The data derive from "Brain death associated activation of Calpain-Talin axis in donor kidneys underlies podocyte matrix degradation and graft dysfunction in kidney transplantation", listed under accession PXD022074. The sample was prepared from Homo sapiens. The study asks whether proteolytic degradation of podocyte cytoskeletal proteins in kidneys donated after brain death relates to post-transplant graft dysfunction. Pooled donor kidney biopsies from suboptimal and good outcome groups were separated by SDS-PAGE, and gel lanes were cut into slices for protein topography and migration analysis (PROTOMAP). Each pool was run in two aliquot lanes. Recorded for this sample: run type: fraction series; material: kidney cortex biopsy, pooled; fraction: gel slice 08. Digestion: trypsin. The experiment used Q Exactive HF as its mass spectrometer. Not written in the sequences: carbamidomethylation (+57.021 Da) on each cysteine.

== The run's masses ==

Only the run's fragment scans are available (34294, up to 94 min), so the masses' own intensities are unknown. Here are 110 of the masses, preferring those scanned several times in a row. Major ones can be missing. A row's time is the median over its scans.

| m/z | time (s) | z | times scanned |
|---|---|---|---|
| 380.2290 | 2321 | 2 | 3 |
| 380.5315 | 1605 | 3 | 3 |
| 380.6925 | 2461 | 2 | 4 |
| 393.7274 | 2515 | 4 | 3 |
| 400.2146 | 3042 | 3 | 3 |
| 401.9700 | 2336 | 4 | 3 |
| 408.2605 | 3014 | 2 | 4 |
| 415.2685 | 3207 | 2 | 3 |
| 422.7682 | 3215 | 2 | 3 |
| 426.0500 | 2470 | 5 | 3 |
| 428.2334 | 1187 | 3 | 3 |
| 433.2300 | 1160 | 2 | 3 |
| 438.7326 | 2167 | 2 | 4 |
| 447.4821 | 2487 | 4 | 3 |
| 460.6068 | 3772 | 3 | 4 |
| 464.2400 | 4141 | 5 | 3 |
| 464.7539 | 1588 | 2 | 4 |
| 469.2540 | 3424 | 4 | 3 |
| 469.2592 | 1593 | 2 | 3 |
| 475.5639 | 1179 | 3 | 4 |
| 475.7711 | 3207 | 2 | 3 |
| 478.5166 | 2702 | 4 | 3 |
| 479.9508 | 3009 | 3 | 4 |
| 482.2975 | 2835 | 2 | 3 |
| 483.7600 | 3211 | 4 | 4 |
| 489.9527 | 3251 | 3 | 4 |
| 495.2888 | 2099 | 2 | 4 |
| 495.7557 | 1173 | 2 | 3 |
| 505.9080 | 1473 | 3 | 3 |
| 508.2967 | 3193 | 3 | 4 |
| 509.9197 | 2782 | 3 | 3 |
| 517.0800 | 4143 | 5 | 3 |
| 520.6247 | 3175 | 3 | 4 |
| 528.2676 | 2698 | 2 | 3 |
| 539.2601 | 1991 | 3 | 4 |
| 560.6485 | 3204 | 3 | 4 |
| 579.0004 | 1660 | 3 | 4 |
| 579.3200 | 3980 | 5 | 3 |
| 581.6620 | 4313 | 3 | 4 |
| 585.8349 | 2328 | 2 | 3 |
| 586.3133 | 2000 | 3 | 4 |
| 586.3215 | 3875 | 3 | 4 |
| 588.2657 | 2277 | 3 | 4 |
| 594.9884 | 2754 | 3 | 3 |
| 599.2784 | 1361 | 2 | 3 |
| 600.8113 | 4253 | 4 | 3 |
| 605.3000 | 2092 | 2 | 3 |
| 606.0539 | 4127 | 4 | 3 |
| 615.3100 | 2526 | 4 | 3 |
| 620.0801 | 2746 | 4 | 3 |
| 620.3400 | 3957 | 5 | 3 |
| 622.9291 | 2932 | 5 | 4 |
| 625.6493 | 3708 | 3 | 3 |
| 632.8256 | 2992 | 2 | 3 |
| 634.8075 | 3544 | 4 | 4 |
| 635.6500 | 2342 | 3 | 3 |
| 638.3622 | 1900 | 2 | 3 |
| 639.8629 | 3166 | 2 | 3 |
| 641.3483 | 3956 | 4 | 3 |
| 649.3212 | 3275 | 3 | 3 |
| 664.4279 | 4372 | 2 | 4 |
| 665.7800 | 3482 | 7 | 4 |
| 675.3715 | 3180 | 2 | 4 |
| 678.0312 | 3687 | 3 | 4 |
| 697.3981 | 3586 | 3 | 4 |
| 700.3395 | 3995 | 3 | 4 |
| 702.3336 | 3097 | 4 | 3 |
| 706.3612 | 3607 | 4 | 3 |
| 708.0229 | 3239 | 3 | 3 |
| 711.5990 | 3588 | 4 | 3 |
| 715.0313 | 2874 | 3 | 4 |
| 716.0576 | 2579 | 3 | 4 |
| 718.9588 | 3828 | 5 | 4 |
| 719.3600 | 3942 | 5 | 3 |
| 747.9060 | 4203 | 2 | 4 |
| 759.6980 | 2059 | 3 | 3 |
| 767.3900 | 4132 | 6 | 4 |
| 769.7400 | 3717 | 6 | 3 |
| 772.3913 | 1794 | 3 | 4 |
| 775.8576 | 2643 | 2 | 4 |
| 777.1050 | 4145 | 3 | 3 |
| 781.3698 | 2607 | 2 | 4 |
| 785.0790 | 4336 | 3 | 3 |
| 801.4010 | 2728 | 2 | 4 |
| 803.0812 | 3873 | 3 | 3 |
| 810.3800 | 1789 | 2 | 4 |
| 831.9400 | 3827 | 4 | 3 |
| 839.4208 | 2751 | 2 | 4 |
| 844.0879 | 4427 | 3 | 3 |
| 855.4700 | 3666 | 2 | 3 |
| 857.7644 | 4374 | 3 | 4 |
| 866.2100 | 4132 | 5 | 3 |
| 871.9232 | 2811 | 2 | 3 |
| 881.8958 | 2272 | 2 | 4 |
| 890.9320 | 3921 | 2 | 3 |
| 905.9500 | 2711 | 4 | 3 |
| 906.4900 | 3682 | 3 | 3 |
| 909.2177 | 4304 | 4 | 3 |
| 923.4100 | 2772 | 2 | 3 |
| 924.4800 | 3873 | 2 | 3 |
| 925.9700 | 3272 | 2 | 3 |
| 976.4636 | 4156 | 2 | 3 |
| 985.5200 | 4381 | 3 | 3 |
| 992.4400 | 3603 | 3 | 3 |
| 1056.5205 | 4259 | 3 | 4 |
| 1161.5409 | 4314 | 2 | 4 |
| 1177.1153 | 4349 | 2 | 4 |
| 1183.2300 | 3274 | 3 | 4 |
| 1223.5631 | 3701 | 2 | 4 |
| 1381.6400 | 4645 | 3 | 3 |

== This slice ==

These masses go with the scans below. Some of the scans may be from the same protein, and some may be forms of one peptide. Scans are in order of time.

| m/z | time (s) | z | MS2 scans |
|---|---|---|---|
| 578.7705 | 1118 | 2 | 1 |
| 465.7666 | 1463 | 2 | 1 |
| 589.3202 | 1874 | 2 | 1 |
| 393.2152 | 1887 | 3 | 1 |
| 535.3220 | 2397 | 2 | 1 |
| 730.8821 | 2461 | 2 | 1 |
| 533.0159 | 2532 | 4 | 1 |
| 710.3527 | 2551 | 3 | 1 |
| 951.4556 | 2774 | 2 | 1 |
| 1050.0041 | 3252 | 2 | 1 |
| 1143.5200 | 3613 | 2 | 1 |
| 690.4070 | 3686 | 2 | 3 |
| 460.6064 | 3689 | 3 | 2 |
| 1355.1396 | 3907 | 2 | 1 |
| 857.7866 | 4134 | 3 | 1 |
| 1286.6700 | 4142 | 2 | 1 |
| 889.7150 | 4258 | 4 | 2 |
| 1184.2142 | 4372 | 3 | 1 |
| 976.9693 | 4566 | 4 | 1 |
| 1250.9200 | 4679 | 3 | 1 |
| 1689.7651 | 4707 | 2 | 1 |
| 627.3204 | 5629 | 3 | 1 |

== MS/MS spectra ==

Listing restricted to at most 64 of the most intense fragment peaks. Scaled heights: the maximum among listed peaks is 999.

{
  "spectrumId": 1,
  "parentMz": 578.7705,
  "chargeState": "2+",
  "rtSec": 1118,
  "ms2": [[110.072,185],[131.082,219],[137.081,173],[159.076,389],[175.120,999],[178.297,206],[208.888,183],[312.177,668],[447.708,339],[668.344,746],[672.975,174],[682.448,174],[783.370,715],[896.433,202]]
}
Best hit: TGSQDQEVHR, confident
Peak labels: 110.072 = Imm-H | 131.082 = a2 | 159.076 = b2 | 175.120 = y1 | 312.177 = y2 | 447.708 = y7-NH3²⁺ | 668.344 = y5 | 783.370 = y6

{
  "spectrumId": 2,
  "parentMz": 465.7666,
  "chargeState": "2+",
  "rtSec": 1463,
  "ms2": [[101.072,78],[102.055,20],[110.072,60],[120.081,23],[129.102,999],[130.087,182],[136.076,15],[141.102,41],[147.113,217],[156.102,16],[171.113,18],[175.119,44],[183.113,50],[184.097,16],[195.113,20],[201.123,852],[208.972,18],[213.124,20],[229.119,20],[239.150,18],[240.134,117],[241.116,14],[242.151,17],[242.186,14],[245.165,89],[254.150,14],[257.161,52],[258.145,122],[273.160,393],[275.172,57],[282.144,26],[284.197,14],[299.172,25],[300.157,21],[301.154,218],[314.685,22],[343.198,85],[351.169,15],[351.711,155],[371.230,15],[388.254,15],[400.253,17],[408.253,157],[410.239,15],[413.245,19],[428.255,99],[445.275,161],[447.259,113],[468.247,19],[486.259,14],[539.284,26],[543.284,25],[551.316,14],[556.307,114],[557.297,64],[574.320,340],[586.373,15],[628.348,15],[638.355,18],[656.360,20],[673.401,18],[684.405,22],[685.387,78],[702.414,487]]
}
Best hit: DIKEGLQK, confident
Peak labels: 101.072 = Imm-Q | 102.055 = Imm-E | 129.102 = y1-H2O | 130.087 = y1-NH3 | 147.113 = y1 | 171.113 = int GL | 201.123 = a2 | 229.119 = b2 | 242.151 = int LQ | 242.186 = int IK | 257.161 = y2-H2O | 258.145 = y2-NH3 | 275.172 = y2 | 282.144 = int EGL-H2O | 299.172 = int GLQ | 300.157 = int EGL | 343.198 = y6-NH3²⁺ | 351.711 = y6²⁺ | 371.230 = y3-NH3 | 388.254 = y3 | 408.253 = y7²⁺ | 445.275 = y4 | 468.247 = b4-H2O | 486.259 = b4 | 556.307 = y5-H2O | 557.297 = y5-NH3 | 574.320 = y5 | 638.355 = b6-H2O | 656.360 = b6 | 684.405 = y6-H2O | 685.387 = y6-NH3 | 702.414 = y6

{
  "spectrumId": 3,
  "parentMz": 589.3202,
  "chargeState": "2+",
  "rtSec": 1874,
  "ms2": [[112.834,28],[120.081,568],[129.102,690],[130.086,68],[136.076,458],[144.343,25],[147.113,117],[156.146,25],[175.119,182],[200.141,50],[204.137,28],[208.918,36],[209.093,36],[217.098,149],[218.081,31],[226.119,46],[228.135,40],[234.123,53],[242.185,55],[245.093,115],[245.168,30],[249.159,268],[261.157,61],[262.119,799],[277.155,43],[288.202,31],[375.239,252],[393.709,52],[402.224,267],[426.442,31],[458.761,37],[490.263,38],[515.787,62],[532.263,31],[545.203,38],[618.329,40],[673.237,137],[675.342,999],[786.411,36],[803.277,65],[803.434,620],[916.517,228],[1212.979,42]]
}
Best hit: FNIKGQDSIR, confident
Peak labels: 120.081 = Imm-F | 175.119 = y1 | 200.141 = int NI-CO | 228.135 = int NI | 234.123 = a2 | 242.185 = int IK | 245.093 = b2-NH3 | 262.119 = b2 | 288.202 = y2 | 375.239 = y3 | 393.709 = y7-NH3²⁺ | 402.224 = y7²⁺ | 458.761 = y8²⁺ | 490.263 = y4 | 515.787 = y9²⁺ | 618.329 = y5 | 675.342 = y6 | 786.411 = y7-NH3 | 803.434 = y7 | 916.517 = y8

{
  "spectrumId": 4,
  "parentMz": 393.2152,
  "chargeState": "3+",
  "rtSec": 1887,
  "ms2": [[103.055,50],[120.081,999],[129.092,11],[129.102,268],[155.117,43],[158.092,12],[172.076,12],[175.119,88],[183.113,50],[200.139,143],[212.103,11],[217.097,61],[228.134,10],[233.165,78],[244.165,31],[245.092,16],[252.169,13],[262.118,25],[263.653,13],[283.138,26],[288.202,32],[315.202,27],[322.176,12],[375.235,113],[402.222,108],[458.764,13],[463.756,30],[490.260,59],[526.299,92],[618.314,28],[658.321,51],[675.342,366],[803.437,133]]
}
Same neutral mass as scan 3, at another charge and at about the same time. The peaks in common include scan 3's y2, y3, y4, y5, y6, y7, y7²⁺ and y8²⁺.
Best hit: FNIKGQDSIR, confident
Peak labels: 120.081 = Imm-F | 158.092 = y1-NH3 | 175.119 = y1 | 200.139 = int NI-CO | 228.134 = int NI | 245.092 = b2-NH3 | 262.118 = b2 | 288.202 = y2 | 375.235 = y3 | 402.222 = y7²⁺ | 458.764 = y8²⁺ | 490.260 = y4 | 618.314 = y5 | 658.321 = y6-NH3 | 675.342 = y6 | 803.437 = y7

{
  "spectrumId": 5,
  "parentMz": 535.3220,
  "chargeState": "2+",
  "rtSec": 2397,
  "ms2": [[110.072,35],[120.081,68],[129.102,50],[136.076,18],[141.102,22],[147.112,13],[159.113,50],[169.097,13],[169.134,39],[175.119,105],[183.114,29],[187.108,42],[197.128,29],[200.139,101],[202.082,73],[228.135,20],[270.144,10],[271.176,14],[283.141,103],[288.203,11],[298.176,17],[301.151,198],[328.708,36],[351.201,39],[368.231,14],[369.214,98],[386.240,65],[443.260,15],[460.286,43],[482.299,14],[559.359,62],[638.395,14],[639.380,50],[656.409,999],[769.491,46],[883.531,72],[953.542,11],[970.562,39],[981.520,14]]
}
Best hit: VSNIPVTAIR, confident
Peak labels: 159.113 = a2 | 169.097 = b2-H2O | 169.134 = int PV-CO | 175.119 = y1 | 187.108 = b2 | 197.128 = int PV | 200.139 = int NI-CO | 202.082 = int SN | 228.135 = int NI | 271.176 = y2-NH3 | 283.141 = b3-H2O | 288.203 = y2 | 298.176 = int PVT | 301.151 = b3 | 328.708 = y6²⁺ | 369.214 = int PVTA | 443.260 = y4-NH3 | 460.286 = y4 | 482.299 = int PVTAI | 559.359 = y5 | 638.395 = y6-H2O | 639.380 = y6-NH3 | 656.409 = y6 | 769.491 = y7 | 883.531 = y8 | 953.542 = y9-NH3 | 970.562 = y9

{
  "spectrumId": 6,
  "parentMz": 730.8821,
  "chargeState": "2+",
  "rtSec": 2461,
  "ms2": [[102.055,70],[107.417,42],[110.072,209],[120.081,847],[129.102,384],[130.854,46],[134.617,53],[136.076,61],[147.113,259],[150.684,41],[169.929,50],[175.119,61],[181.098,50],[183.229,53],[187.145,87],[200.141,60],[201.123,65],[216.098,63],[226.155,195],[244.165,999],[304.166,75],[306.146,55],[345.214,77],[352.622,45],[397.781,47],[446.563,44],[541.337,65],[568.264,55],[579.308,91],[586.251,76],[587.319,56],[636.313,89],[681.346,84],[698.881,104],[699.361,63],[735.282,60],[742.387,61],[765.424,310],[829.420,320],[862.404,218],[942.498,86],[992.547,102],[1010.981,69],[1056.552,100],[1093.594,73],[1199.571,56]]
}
Best hit: VGFTNISHM[Oxidation]LTPK, confident
Peak labels: 110.072 = Imm-H | 120.081 = Imm-F | 129.102 = a2 | 147.113 = y1 | 201.123 = int IS | 216.098 = int TN | 226.155 = y2-H2O | 244.165 = y2 | 304.166 = b3 | 306.146 = int GFT | 345.214 = y3 | 541.337 = y5-CH4SO | 579.308 = y10²⁺ | 587.319 = y5-H2O | 681.346 = y12²⁺ | 698.881 = p-CH4SO²⁺ | 742.387 = y6 | 765.424 = y7-CH4SO | 829.420 = y7 | 942.498 = y8 | 992.547 = y9-CH4SO | 1056.552 = y9 | 1093.594 = y10-CH4SO | 1199.571 = b11-H2O

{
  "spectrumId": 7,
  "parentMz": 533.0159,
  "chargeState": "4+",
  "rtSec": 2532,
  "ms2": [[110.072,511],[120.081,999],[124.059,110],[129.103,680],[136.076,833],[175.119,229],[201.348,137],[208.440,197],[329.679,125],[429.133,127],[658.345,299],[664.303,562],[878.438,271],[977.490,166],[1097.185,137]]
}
Best hit: ARESYGFNNIVGYPKEER, probable
Peak labels: 120.081 = Imm-F | 136.076 = Imm-Y | 175.119 = y1 | 329.679 = y5²⁺ | 658.345 = y5 | 664.303 = b6 | 878.438 = y7 | 977.490 = y8

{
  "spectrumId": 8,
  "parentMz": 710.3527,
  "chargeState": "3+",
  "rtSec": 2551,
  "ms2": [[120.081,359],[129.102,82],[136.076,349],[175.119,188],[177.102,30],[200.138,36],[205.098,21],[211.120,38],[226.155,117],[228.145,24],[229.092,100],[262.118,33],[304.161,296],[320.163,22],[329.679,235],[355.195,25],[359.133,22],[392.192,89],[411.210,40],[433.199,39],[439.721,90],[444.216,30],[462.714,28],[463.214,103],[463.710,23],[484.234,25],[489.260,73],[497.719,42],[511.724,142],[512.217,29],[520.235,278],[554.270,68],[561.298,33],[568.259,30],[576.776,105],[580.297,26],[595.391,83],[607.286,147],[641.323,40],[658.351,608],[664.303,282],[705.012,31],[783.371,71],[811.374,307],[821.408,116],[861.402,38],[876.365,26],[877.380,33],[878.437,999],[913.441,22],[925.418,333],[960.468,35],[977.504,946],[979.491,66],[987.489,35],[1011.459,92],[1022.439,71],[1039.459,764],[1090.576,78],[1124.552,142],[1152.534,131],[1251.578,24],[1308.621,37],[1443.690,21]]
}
The same neutral mass as scan 7, in a different charge state and at about the same time. The peaks in common include scan 7's b6, y1, y5, y5²⁺, y7 and y8.
Best hit: ARESYGFNNIVGYPKEER, confident
Peak labels: 120.081 = Imm-F | 136.076 = Imm-Y | 175.119 = y1 | 177.102 = int GF-CO | 205.098 = int GF | 211.120 = b2-NH3 | 226.155 = int PK | 228.145 = b2 | 229.092 = int NN | 262.118 = int FN | 304.161 = y2 | 329.679 = y5²⁺ | 355.195 = int PKE | 411.210 = y6²⁺ | 433.199 = y3 | 439.721 = y7²⁺ | 444.216 = b4 | 463.214 = b8²⁺ | 489.260 = y8²⁺ | 511.724 = b9-NH3²⁺ | 520.235 = b9²⁺ | 561.298 = y4 | 568.259 = b10-NH3²⁺ | 576.776 = b10²⁺ | 607.286 = b5 | 641.323 = y5-NH3 | 658.351 = y5 | 664.303 = b6 | 811.374 = b7 | 821.408 = y6 | 861.402 = y7-NH3 | 878.437 = y7 | 913.441 = b16²⁺ | 925.418 = b8 | 960.468 = y8-NH3 | 977.504 = y8 | 1011.459 = a9 | 1022.439 = b9-NH3 | 1039.459 = b9 | 1090.576 = y9 | 1124.552 = a10 | 1152.534 = b10 | 1308.621 = b12

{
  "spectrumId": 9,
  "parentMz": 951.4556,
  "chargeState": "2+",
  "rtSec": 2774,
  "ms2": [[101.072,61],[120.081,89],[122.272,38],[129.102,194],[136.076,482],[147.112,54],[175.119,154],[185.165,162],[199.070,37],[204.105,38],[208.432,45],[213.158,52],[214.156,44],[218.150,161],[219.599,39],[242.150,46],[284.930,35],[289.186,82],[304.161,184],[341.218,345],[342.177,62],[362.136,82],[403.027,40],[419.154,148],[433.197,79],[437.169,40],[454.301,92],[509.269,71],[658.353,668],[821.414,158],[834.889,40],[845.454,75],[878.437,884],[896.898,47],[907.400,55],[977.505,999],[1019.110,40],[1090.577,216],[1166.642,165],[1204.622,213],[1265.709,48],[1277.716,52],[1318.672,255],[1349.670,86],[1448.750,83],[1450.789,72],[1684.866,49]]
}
Against scan 7, this peptide measures about 227.14 Da lighter. Recurring here: that scan's y1, y5, y7 and y8. Shifted by that mass: scan 7's b6 to 437.169 (b4 here).
Best hit: ESYGFNNIVGYPKEER, confident
Peak labels: 120.081 = Imm-F | 136.076 = Imm-Y | 175.119 = y1 | 199.070 = b2-H2O | 304.161 = y2 | 342.177 = int NNI | 362.136 = b3-H2O | 419.154 = b4-H2O | 433.197 = y3 | 437.169 = b4 | 658.353 = y5 | 821.414 = y6 | 878.437 = y7 | 907.400 = b8-H2O | 977.505 = y8 | 1090.577 = y9 | 1204.622 = y10 | 1318.672 = y11
Likely co-fragmented peptide: VIQIVINRDDVQGYAAK, charge 2, m/z 951.53; its peaks: 147.112 = y1 | 213.158 = b2 | 218.150 = y2 | 289.186 = y3 | 341.218 = b3 | 454.301 = b4 | 509.269 = y5 | 1349.670 = y12 | 1448.750 = y13

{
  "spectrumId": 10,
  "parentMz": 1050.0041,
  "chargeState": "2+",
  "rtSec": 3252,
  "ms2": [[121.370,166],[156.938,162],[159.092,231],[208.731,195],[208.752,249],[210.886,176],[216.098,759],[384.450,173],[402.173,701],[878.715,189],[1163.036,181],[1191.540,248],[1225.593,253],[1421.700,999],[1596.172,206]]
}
Best hit: TNWFEPVGSEYKQVMQR, probable
Peak labels: 159.092 = Imm-W | 216.098 = b2 | 402.173 = b3 | 1225.593 = y10 | 1421.700 = y12

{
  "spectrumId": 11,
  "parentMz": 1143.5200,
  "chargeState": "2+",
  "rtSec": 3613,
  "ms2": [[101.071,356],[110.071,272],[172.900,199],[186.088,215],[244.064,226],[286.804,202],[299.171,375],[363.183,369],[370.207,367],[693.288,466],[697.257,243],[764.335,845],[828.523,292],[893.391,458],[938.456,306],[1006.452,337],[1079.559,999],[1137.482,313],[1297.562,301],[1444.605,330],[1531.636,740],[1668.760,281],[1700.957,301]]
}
Best hit: LGQAQGSLSFCMLEASQDMGR, confident
Peak labels: 101.071 = Imm-Q | 186.088 = int GQ | 299.171 = b3 | 363.183 = y3 | 370.207 = b4 | 693.288 = y6 | 764.335 = y7 | 893.391 = y8 | 1006.452 = y9 | 1137.482 = y10 | 1444.605 = y12 | 1531.636 = y13

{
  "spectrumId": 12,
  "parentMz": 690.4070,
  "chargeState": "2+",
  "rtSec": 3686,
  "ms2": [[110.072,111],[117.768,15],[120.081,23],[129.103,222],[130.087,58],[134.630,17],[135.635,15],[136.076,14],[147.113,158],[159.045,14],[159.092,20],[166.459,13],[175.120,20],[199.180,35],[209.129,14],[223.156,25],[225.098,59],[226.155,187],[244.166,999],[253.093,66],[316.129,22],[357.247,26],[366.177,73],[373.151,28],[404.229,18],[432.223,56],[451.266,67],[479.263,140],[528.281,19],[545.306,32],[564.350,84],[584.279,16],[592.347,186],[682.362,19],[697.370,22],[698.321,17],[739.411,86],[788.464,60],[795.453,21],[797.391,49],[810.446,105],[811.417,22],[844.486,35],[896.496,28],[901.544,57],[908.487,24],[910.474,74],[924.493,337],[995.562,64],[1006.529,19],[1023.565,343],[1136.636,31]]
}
Best hit: LLDHLFANVIPK, confident
Peak labels: 110.072 = Imm-H | 120.081 = Imm-F | 129.103 = y1-H2O | 130.087 = y1-NH3 | 147.113 = y1 | 199.180 = a2 | 225.098 = int DH-CO | 226.155 = y2-H2O | 244.166 = y2 | 253.093 = int DH | 357.247 = y3 | 366.177 = int LDH | 432.223 = int FANV | 451.266 = a4 | 479.263 = b4 | 564.350 = a5 | 592.347 = b5 | 739.411 = b6 | 788.464 = y7 | 810.446 = b7 | 896.496 = a8 | 901.544 = y8 | 924.493 = b8 | 995.562 = a9 | 1006.529 = b9-NH3 | 1023.565 = b9 | 1136.636 = b10

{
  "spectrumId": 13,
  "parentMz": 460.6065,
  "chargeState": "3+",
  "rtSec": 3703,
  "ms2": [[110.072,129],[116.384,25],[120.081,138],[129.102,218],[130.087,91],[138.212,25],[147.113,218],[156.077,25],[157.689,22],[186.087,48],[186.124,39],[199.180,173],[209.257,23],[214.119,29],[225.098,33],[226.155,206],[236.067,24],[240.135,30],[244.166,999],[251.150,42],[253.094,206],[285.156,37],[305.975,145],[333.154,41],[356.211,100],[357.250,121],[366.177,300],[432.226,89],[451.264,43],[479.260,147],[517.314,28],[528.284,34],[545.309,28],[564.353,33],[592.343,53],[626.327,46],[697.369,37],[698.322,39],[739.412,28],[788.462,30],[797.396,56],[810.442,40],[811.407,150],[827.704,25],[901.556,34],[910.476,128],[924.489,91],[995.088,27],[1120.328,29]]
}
The same neutral mass as scan 12, in a different charge state and at about the same time. Recurring here: that scan's b6, b7, b8, y1, y2, y3, y7 and y8.
Best hit: LLDHLFANVIPK, confident
Peak labels: 110.072 = Imm-H | 120.081 = Imm-F | 129.102 = y1-H2O | 130.087 = y1-NH3 | 147.113 = y1 | 186.087 = int AN | 186.124 = int NV-CO | 199.180 = a2 | 214.119 = int NV | 225.098 = int DH-CO | 226.155 = y2-H2O | 240.135 = b4²⁺ | 244.166 = y2 | 251.150 = int HL | 253.094 = int DH | 285.156 = int ANV | 333.154 = int FAN | 357.250 = y3 | 366.177 = int LDH | 432.226 = int FANV | 451.264 = a4 | 479.260 = b4 | 564.353 = a5 | 592.343 = b5 | 739.412 = b6 | 788.462 = y7 | 810.442 = b7 | 901.556 = y8 | 924.489 = b8

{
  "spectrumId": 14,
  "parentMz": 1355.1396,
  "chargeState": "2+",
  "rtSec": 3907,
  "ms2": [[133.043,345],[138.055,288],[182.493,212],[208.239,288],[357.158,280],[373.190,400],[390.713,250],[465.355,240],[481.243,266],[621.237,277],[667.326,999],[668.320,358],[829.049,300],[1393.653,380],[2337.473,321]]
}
Best hit: LVCLTLATDDVDPEGNESIWYNGK, possible
Peak labels: 133.043 = Imm-C(cam) | 373.190 = b3 | 481.243 = y4 | 667.326 = y5 | 1393.653 = y12

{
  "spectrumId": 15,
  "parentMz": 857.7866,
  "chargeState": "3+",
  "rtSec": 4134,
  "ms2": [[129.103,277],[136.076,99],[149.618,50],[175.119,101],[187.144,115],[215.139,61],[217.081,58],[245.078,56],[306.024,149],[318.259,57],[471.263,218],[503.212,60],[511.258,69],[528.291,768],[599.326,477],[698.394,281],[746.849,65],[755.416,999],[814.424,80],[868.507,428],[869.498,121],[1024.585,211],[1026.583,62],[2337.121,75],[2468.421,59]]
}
Best hit: GGYDVEIKNITDELGVLGVAGPQAR, probable
Peak labels: 136.076 = Imm-Y | 175.119 = y1 | 187.144 = int IT-CO | 215.139 = int IT | 217.081 = int TD | 245.078 = int DE | 471.263 = y4 | 511.258 = y5-NH3 | 528.291 = y5 | 599.326 = y6 | 698.394 = y7 | 755.416 = y8 | 868.507 = y9 | 1024.585 = y11

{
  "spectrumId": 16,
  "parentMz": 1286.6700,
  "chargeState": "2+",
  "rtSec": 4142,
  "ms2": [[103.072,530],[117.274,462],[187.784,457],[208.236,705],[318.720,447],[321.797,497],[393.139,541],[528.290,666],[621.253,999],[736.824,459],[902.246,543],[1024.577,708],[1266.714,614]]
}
Best hit: GGYDVEIKNITDELGVLGVAGPQAR with an M+1 precursor, unlikely or GGYDVEIKN[Deamidated]ITDELGVLGVAGPQAR, unlikely
Either deamidation, or the instrument picked a heavier isotope.
Peak labels (first sequence): 393.139 = b4 | 528.290 = y5 | 621.253 = b6 | 1024.577 = y11 | 1266.714 = y13

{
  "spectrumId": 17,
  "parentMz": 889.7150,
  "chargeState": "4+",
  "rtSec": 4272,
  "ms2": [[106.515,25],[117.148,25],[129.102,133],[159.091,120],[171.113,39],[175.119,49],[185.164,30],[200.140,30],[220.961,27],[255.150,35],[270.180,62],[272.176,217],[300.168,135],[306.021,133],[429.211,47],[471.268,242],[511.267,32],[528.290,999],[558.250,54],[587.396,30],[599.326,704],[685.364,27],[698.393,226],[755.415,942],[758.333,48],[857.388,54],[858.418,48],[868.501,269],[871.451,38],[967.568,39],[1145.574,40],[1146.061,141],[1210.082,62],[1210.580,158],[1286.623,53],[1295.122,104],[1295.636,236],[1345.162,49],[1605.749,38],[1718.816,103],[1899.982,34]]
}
Compared with scan 15, this peptide measures about 984.49 Da heavier. The peaks in common include that scan's y1, y4, y5, y6, y7, y8 and y9.
Best hit: WIEEEAVKGGYDVEIKNITDELGVLGVAGPQAR, confident
Peak labels: 159.091 = Imm-W | 171.113 = int AV | 175.119 = y1 | 270.180 = int LGV | 272.176 = a2 | 300.168 = b2 | 429.211 = b3 | 471.268 = y4 | 511.267 = y5-NH3 | 528.290 = y5 | 558.250 = b4 | 599.326 = y6 | 698.393 = y7 | 755.415 = y8 | 758.333 = b6 | 857.388 = b7 | 868.501 = y9 | 967.568 = y10 | 1145.574 = b20²⁺ | 1210.082 = b21²⁺ | 1210.580 = b21²⁺ isotope | 1286.623 = b23-NH3²⁺ | 1295.122 = b23²⁺ | 1605.749 = b14 | 1718.816 = b15

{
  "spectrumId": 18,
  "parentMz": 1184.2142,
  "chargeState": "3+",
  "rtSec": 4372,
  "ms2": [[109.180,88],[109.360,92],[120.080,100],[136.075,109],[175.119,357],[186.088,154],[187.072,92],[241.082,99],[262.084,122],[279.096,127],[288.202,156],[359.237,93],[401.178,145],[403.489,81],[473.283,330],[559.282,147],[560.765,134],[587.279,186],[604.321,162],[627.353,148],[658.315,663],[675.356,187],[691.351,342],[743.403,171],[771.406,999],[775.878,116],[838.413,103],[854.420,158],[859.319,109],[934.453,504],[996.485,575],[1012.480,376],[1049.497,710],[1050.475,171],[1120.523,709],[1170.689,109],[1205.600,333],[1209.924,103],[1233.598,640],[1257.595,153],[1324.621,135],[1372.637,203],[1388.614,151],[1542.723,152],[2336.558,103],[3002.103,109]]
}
Best hit: REDSVALYDAIM[Oxidation]NAGQEEGIDNFGTYAMNALR, confident
Peak labels: 120.080 = Imm-F | 136.075 = Imm-Y | 175.119 = y1 | 186.088 = int NA | 187.072 = int DA | 262.084 = int M[Oxidation]N | 279.096 = int YD | 288.202 = y2 | 359.237 = y3 | 401.178 = b3 | 473.283 = y4 | 559.282 = a5 | 560.765 = b10²⁺ | 587.279 = b5 | 604.321 = y5 | 658.315 = b6 | 675.356 = y6 | 743.403 = a7 | 771.406 = b7 | 838.413 = y7 | 934.453 = b8 | 996.485 = y9 | 1049.497 = b9 | 1120.523 = b10 | 1233.598 = b11 | 1257.595 = y11 | 1372.637 = y12 | 1542.723 = y14

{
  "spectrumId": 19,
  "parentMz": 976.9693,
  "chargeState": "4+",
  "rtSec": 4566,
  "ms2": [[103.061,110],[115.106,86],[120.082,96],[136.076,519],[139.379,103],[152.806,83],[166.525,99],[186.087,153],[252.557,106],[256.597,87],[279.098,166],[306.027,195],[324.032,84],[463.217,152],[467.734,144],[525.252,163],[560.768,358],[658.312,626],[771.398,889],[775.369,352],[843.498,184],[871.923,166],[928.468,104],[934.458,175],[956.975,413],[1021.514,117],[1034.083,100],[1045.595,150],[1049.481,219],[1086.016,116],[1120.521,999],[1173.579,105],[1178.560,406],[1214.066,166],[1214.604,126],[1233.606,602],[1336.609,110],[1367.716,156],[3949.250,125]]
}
Relative to scan 18, this peptide measures about 354.23 Da heavier. Shared peaks include that scan's b6, b7, b8, b9, b10, b10²⁺ and b11.
Best hit: REDSVALYDAIMNAGQEEGIDNFGTYAMNALRLEK, probable
Peak labels: 120.082 = Imm-F | 136.076 = Imm-Y | 186.087 = int NA | 279.098 = int YD | 463.217 = int ALYD | 467.734 = b8²⁺ | 525.252 = b9²⁺ | 560.768 = b10²⁺ | 658.312 = b6 | 771.398 = b7 | 775.369 = b14²⁺ | 843.498 = y7 | 871.923 = y15²⁺ | 928.468 = y16²⁺ | 934.458 = b8 | 956.975 = y17²⁺ | 1021.514 = y18²⁺ | 1045.595 = y9 | 1049.481 = b9 | 1086.016 = y19²⁺ | 1120.521 = b10 | 1178.560 = y21²⁺ | 1214.066 = y22²⁺ | 1233.606 = b11 | 1336.609 = y24²⁺

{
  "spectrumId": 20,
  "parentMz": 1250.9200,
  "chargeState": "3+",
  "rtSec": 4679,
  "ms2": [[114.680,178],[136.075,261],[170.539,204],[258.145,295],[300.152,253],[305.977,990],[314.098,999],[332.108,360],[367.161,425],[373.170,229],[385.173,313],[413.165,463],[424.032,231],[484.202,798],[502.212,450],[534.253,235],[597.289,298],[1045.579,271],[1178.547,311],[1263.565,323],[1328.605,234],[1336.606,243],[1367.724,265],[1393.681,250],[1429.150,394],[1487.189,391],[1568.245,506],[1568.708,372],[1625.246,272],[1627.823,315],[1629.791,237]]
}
Best hit: EDSVALYDAIMNAGQEEGIDNFGTYAMNALRLEK with an M+2 precursor, possible or EDSVALYDAIMN[Deamidated]AGQEEGIDNFGTYAMNALRLEK with an M+1 precursor, unlikely
Either deamidation, or the instrument picked a heavier isotope.
Peak labels (first sequence): 136.075 = Imm-Y | 258.145 = y2-H2O | 300.152 = int DAI | 314.098 = b3-H2O | 332.108 = b3 | 373.170 = int DSVA | 413.165 = b4-H2O | 484.202 = b5-H2O | 502.212 = b5 | 597.289 = b6-H2O | 1045.579 = y9 | 1178.547 = y21²⁺ | 1336.606 = y24²⁺ | 1627.823 = y14

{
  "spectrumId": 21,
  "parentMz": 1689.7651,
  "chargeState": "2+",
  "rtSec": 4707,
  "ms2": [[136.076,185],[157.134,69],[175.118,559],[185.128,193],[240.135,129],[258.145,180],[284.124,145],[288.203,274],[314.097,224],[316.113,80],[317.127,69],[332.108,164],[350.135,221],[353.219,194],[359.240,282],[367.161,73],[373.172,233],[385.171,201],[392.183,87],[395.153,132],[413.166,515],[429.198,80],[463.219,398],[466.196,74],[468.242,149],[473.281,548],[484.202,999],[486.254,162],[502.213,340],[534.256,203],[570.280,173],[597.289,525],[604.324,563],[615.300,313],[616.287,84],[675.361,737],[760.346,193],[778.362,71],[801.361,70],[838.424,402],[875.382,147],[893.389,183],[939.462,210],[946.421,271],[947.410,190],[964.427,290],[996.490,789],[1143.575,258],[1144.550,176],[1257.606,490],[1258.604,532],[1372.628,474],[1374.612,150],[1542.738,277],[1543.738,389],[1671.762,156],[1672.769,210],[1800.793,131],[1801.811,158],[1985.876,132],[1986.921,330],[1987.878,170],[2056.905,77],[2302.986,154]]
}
Against scan 18, this peptide measures about 172.11 Da lighter. Shared peaks include scan 18's y4, y5, y6, y7, y9, y11, y12 and y14.
Best hit: EDSVALYDAIMNAGQEEGIDNFGTYAMNALR, confident
Peak labels: 136.076 = Imm-Y | 157.134 = int AL-CO | 175.118 = y1 | 185.128 = int AL | 240.135 = int SVA-H2O | 258.145 = int SVA | 288.203 = y2 | 314.097 = b3-H2O | 316.113 = int EEG | 317.127 = int MNA | 332.108 = b3 | 350.135 = int YDA | 359.240 = y3 | 373.172 = int DSVA | 392.183 = int LYD | 413.166 = b4-H2O | 429.198 = int EEGI | 463.219 = int ALYD | 473.281 = y4 | 484.202 = b5-H2O | 502.213 = b5 | 597.289 = b6-H2O | 604.324 = y5 | 615.300 = b6 | 675.361 = y6 | 760.346 = b7-H2O | 778.362 = b7 | 838.424 = y7 | 875.382 = b8-H2O | 893.389 = b8 | 939.462 = y8 | 946.421 = b9-H2O | 964.427 = b9 | 996.490 = y9 | 1143.575 = y10 | 1257.606 = y11 | 1258.604 = y11 isotope | 1372.628 = y12 | 1542.738 = y14 | 1543.738 = y14 isotope | 1671.762 = y15 | 1672.769 = y15 isotope | 1985.876 = y18

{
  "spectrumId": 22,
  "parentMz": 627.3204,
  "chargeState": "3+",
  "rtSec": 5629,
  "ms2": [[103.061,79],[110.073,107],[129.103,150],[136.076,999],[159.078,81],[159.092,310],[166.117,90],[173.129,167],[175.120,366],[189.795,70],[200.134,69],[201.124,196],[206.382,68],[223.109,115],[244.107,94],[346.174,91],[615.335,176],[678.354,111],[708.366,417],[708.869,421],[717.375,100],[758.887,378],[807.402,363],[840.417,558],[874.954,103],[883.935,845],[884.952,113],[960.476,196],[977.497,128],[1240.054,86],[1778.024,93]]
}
Best hit: ISYTGELGWELYHRR, confident
Peak labels: 110.073 = Imm-H | 136.076 = Imm-Y | 159.078 = int TG | 159.092 = Imm-W | 166.117 = y2²⁺ | 173.129 = a2 | 175.120 = y1 | 201.124 = b2 | 346.174 = b3-H2O | 615.335 = y9²⁺ | 708.366 = y11²⁺ | 708.869 = y11²⁺ isotope | 758.887 = y12²⁺ | 840.417 = y13²⁺ | 883.935 = y14²⁺

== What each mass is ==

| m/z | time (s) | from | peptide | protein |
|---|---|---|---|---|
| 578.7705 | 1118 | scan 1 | TGSQDQEVHR | ENG |
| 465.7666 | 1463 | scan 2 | DIKEGLQK | EHHADH |
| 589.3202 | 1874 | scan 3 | FNIKGQDSIR | DMGDH |
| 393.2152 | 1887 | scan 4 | FNIKGQDSIR | DMGDH |
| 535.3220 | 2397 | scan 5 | VSNIPVTAIR | DMGDH |
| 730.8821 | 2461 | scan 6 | VGFTNISHM[Oxidation]LTPK | DMGDH |
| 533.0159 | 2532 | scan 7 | ARESYGFNNIVGYPKEER | DMGDH |
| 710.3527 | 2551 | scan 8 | ARESYGFNNIVGYPKEER | DMGDH |
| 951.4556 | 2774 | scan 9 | ESYGFNNIVGYPKEER | DMGDH |
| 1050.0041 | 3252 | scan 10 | TNWFEPVGSEYKQVMQR | DMGDH |
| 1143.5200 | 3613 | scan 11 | LGQAQGSLSFCMLEASQDMGR | ENG |
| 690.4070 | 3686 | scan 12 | LLDHLFANVIPK | DMGDH |
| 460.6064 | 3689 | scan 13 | LLDHLFANVIPK | DMGDH |
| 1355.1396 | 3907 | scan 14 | LVCLTLATDDVDPEGNESIWYNGK (uncertain) | DMGDH, if the peptide is right |
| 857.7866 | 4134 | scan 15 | GGYDVEIKNITDELGVLGVAGPQAR | DMGDH |
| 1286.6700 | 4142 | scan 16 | GGYDVEIKNITDELGVLGVAGPQAR with an M+1 precursor (only a guess) | DMGDH, if the peptide is right |
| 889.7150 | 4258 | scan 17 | WIEEEAVKGGYDVEIKNITDELGVLGVAGPQAR | DMGDH |
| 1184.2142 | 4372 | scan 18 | REDSVALYDAIM[Oxidation]NAGQEEGIDNFGTYAMNALR | DMGDH |
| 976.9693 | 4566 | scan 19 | REDSVALYDAIMNAGQEEGIDNFGTYAMNALRLEK | DMGDH |
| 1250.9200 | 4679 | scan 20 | EDSVALYDAIMNAGQEEGIDNFGTYAMNALRLEK with an M+2 precursor (uncertain) | DMGDH, if the peptide is right |
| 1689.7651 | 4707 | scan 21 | EDSVALYDAIMNAGQEEGIDNFGTYAMNALR | DMGDH |
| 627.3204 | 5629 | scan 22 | ISYTGELGWELYHRR | DMGDH |

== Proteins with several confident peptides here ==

- Scans 1 and 11: 2 peptides of Endoglin (ENG, P17813). These scans cover residues 172-192 and 557-566 of its 658 residues.
- Scans 3, 4, 5, 6, 7, 8, 9, 10, 12, 13, 15, 17, 18, 19, 21 and 22: 13 peptides of Dimethylglycine dehydrogenase, mitochondrial (DMGDH, Q9UI17). These scans cover residues 445-462, 512-528, 540-574, 606-638 and 664-722 of its 866 residues. Scans 14, 16 and 20 may belong here too.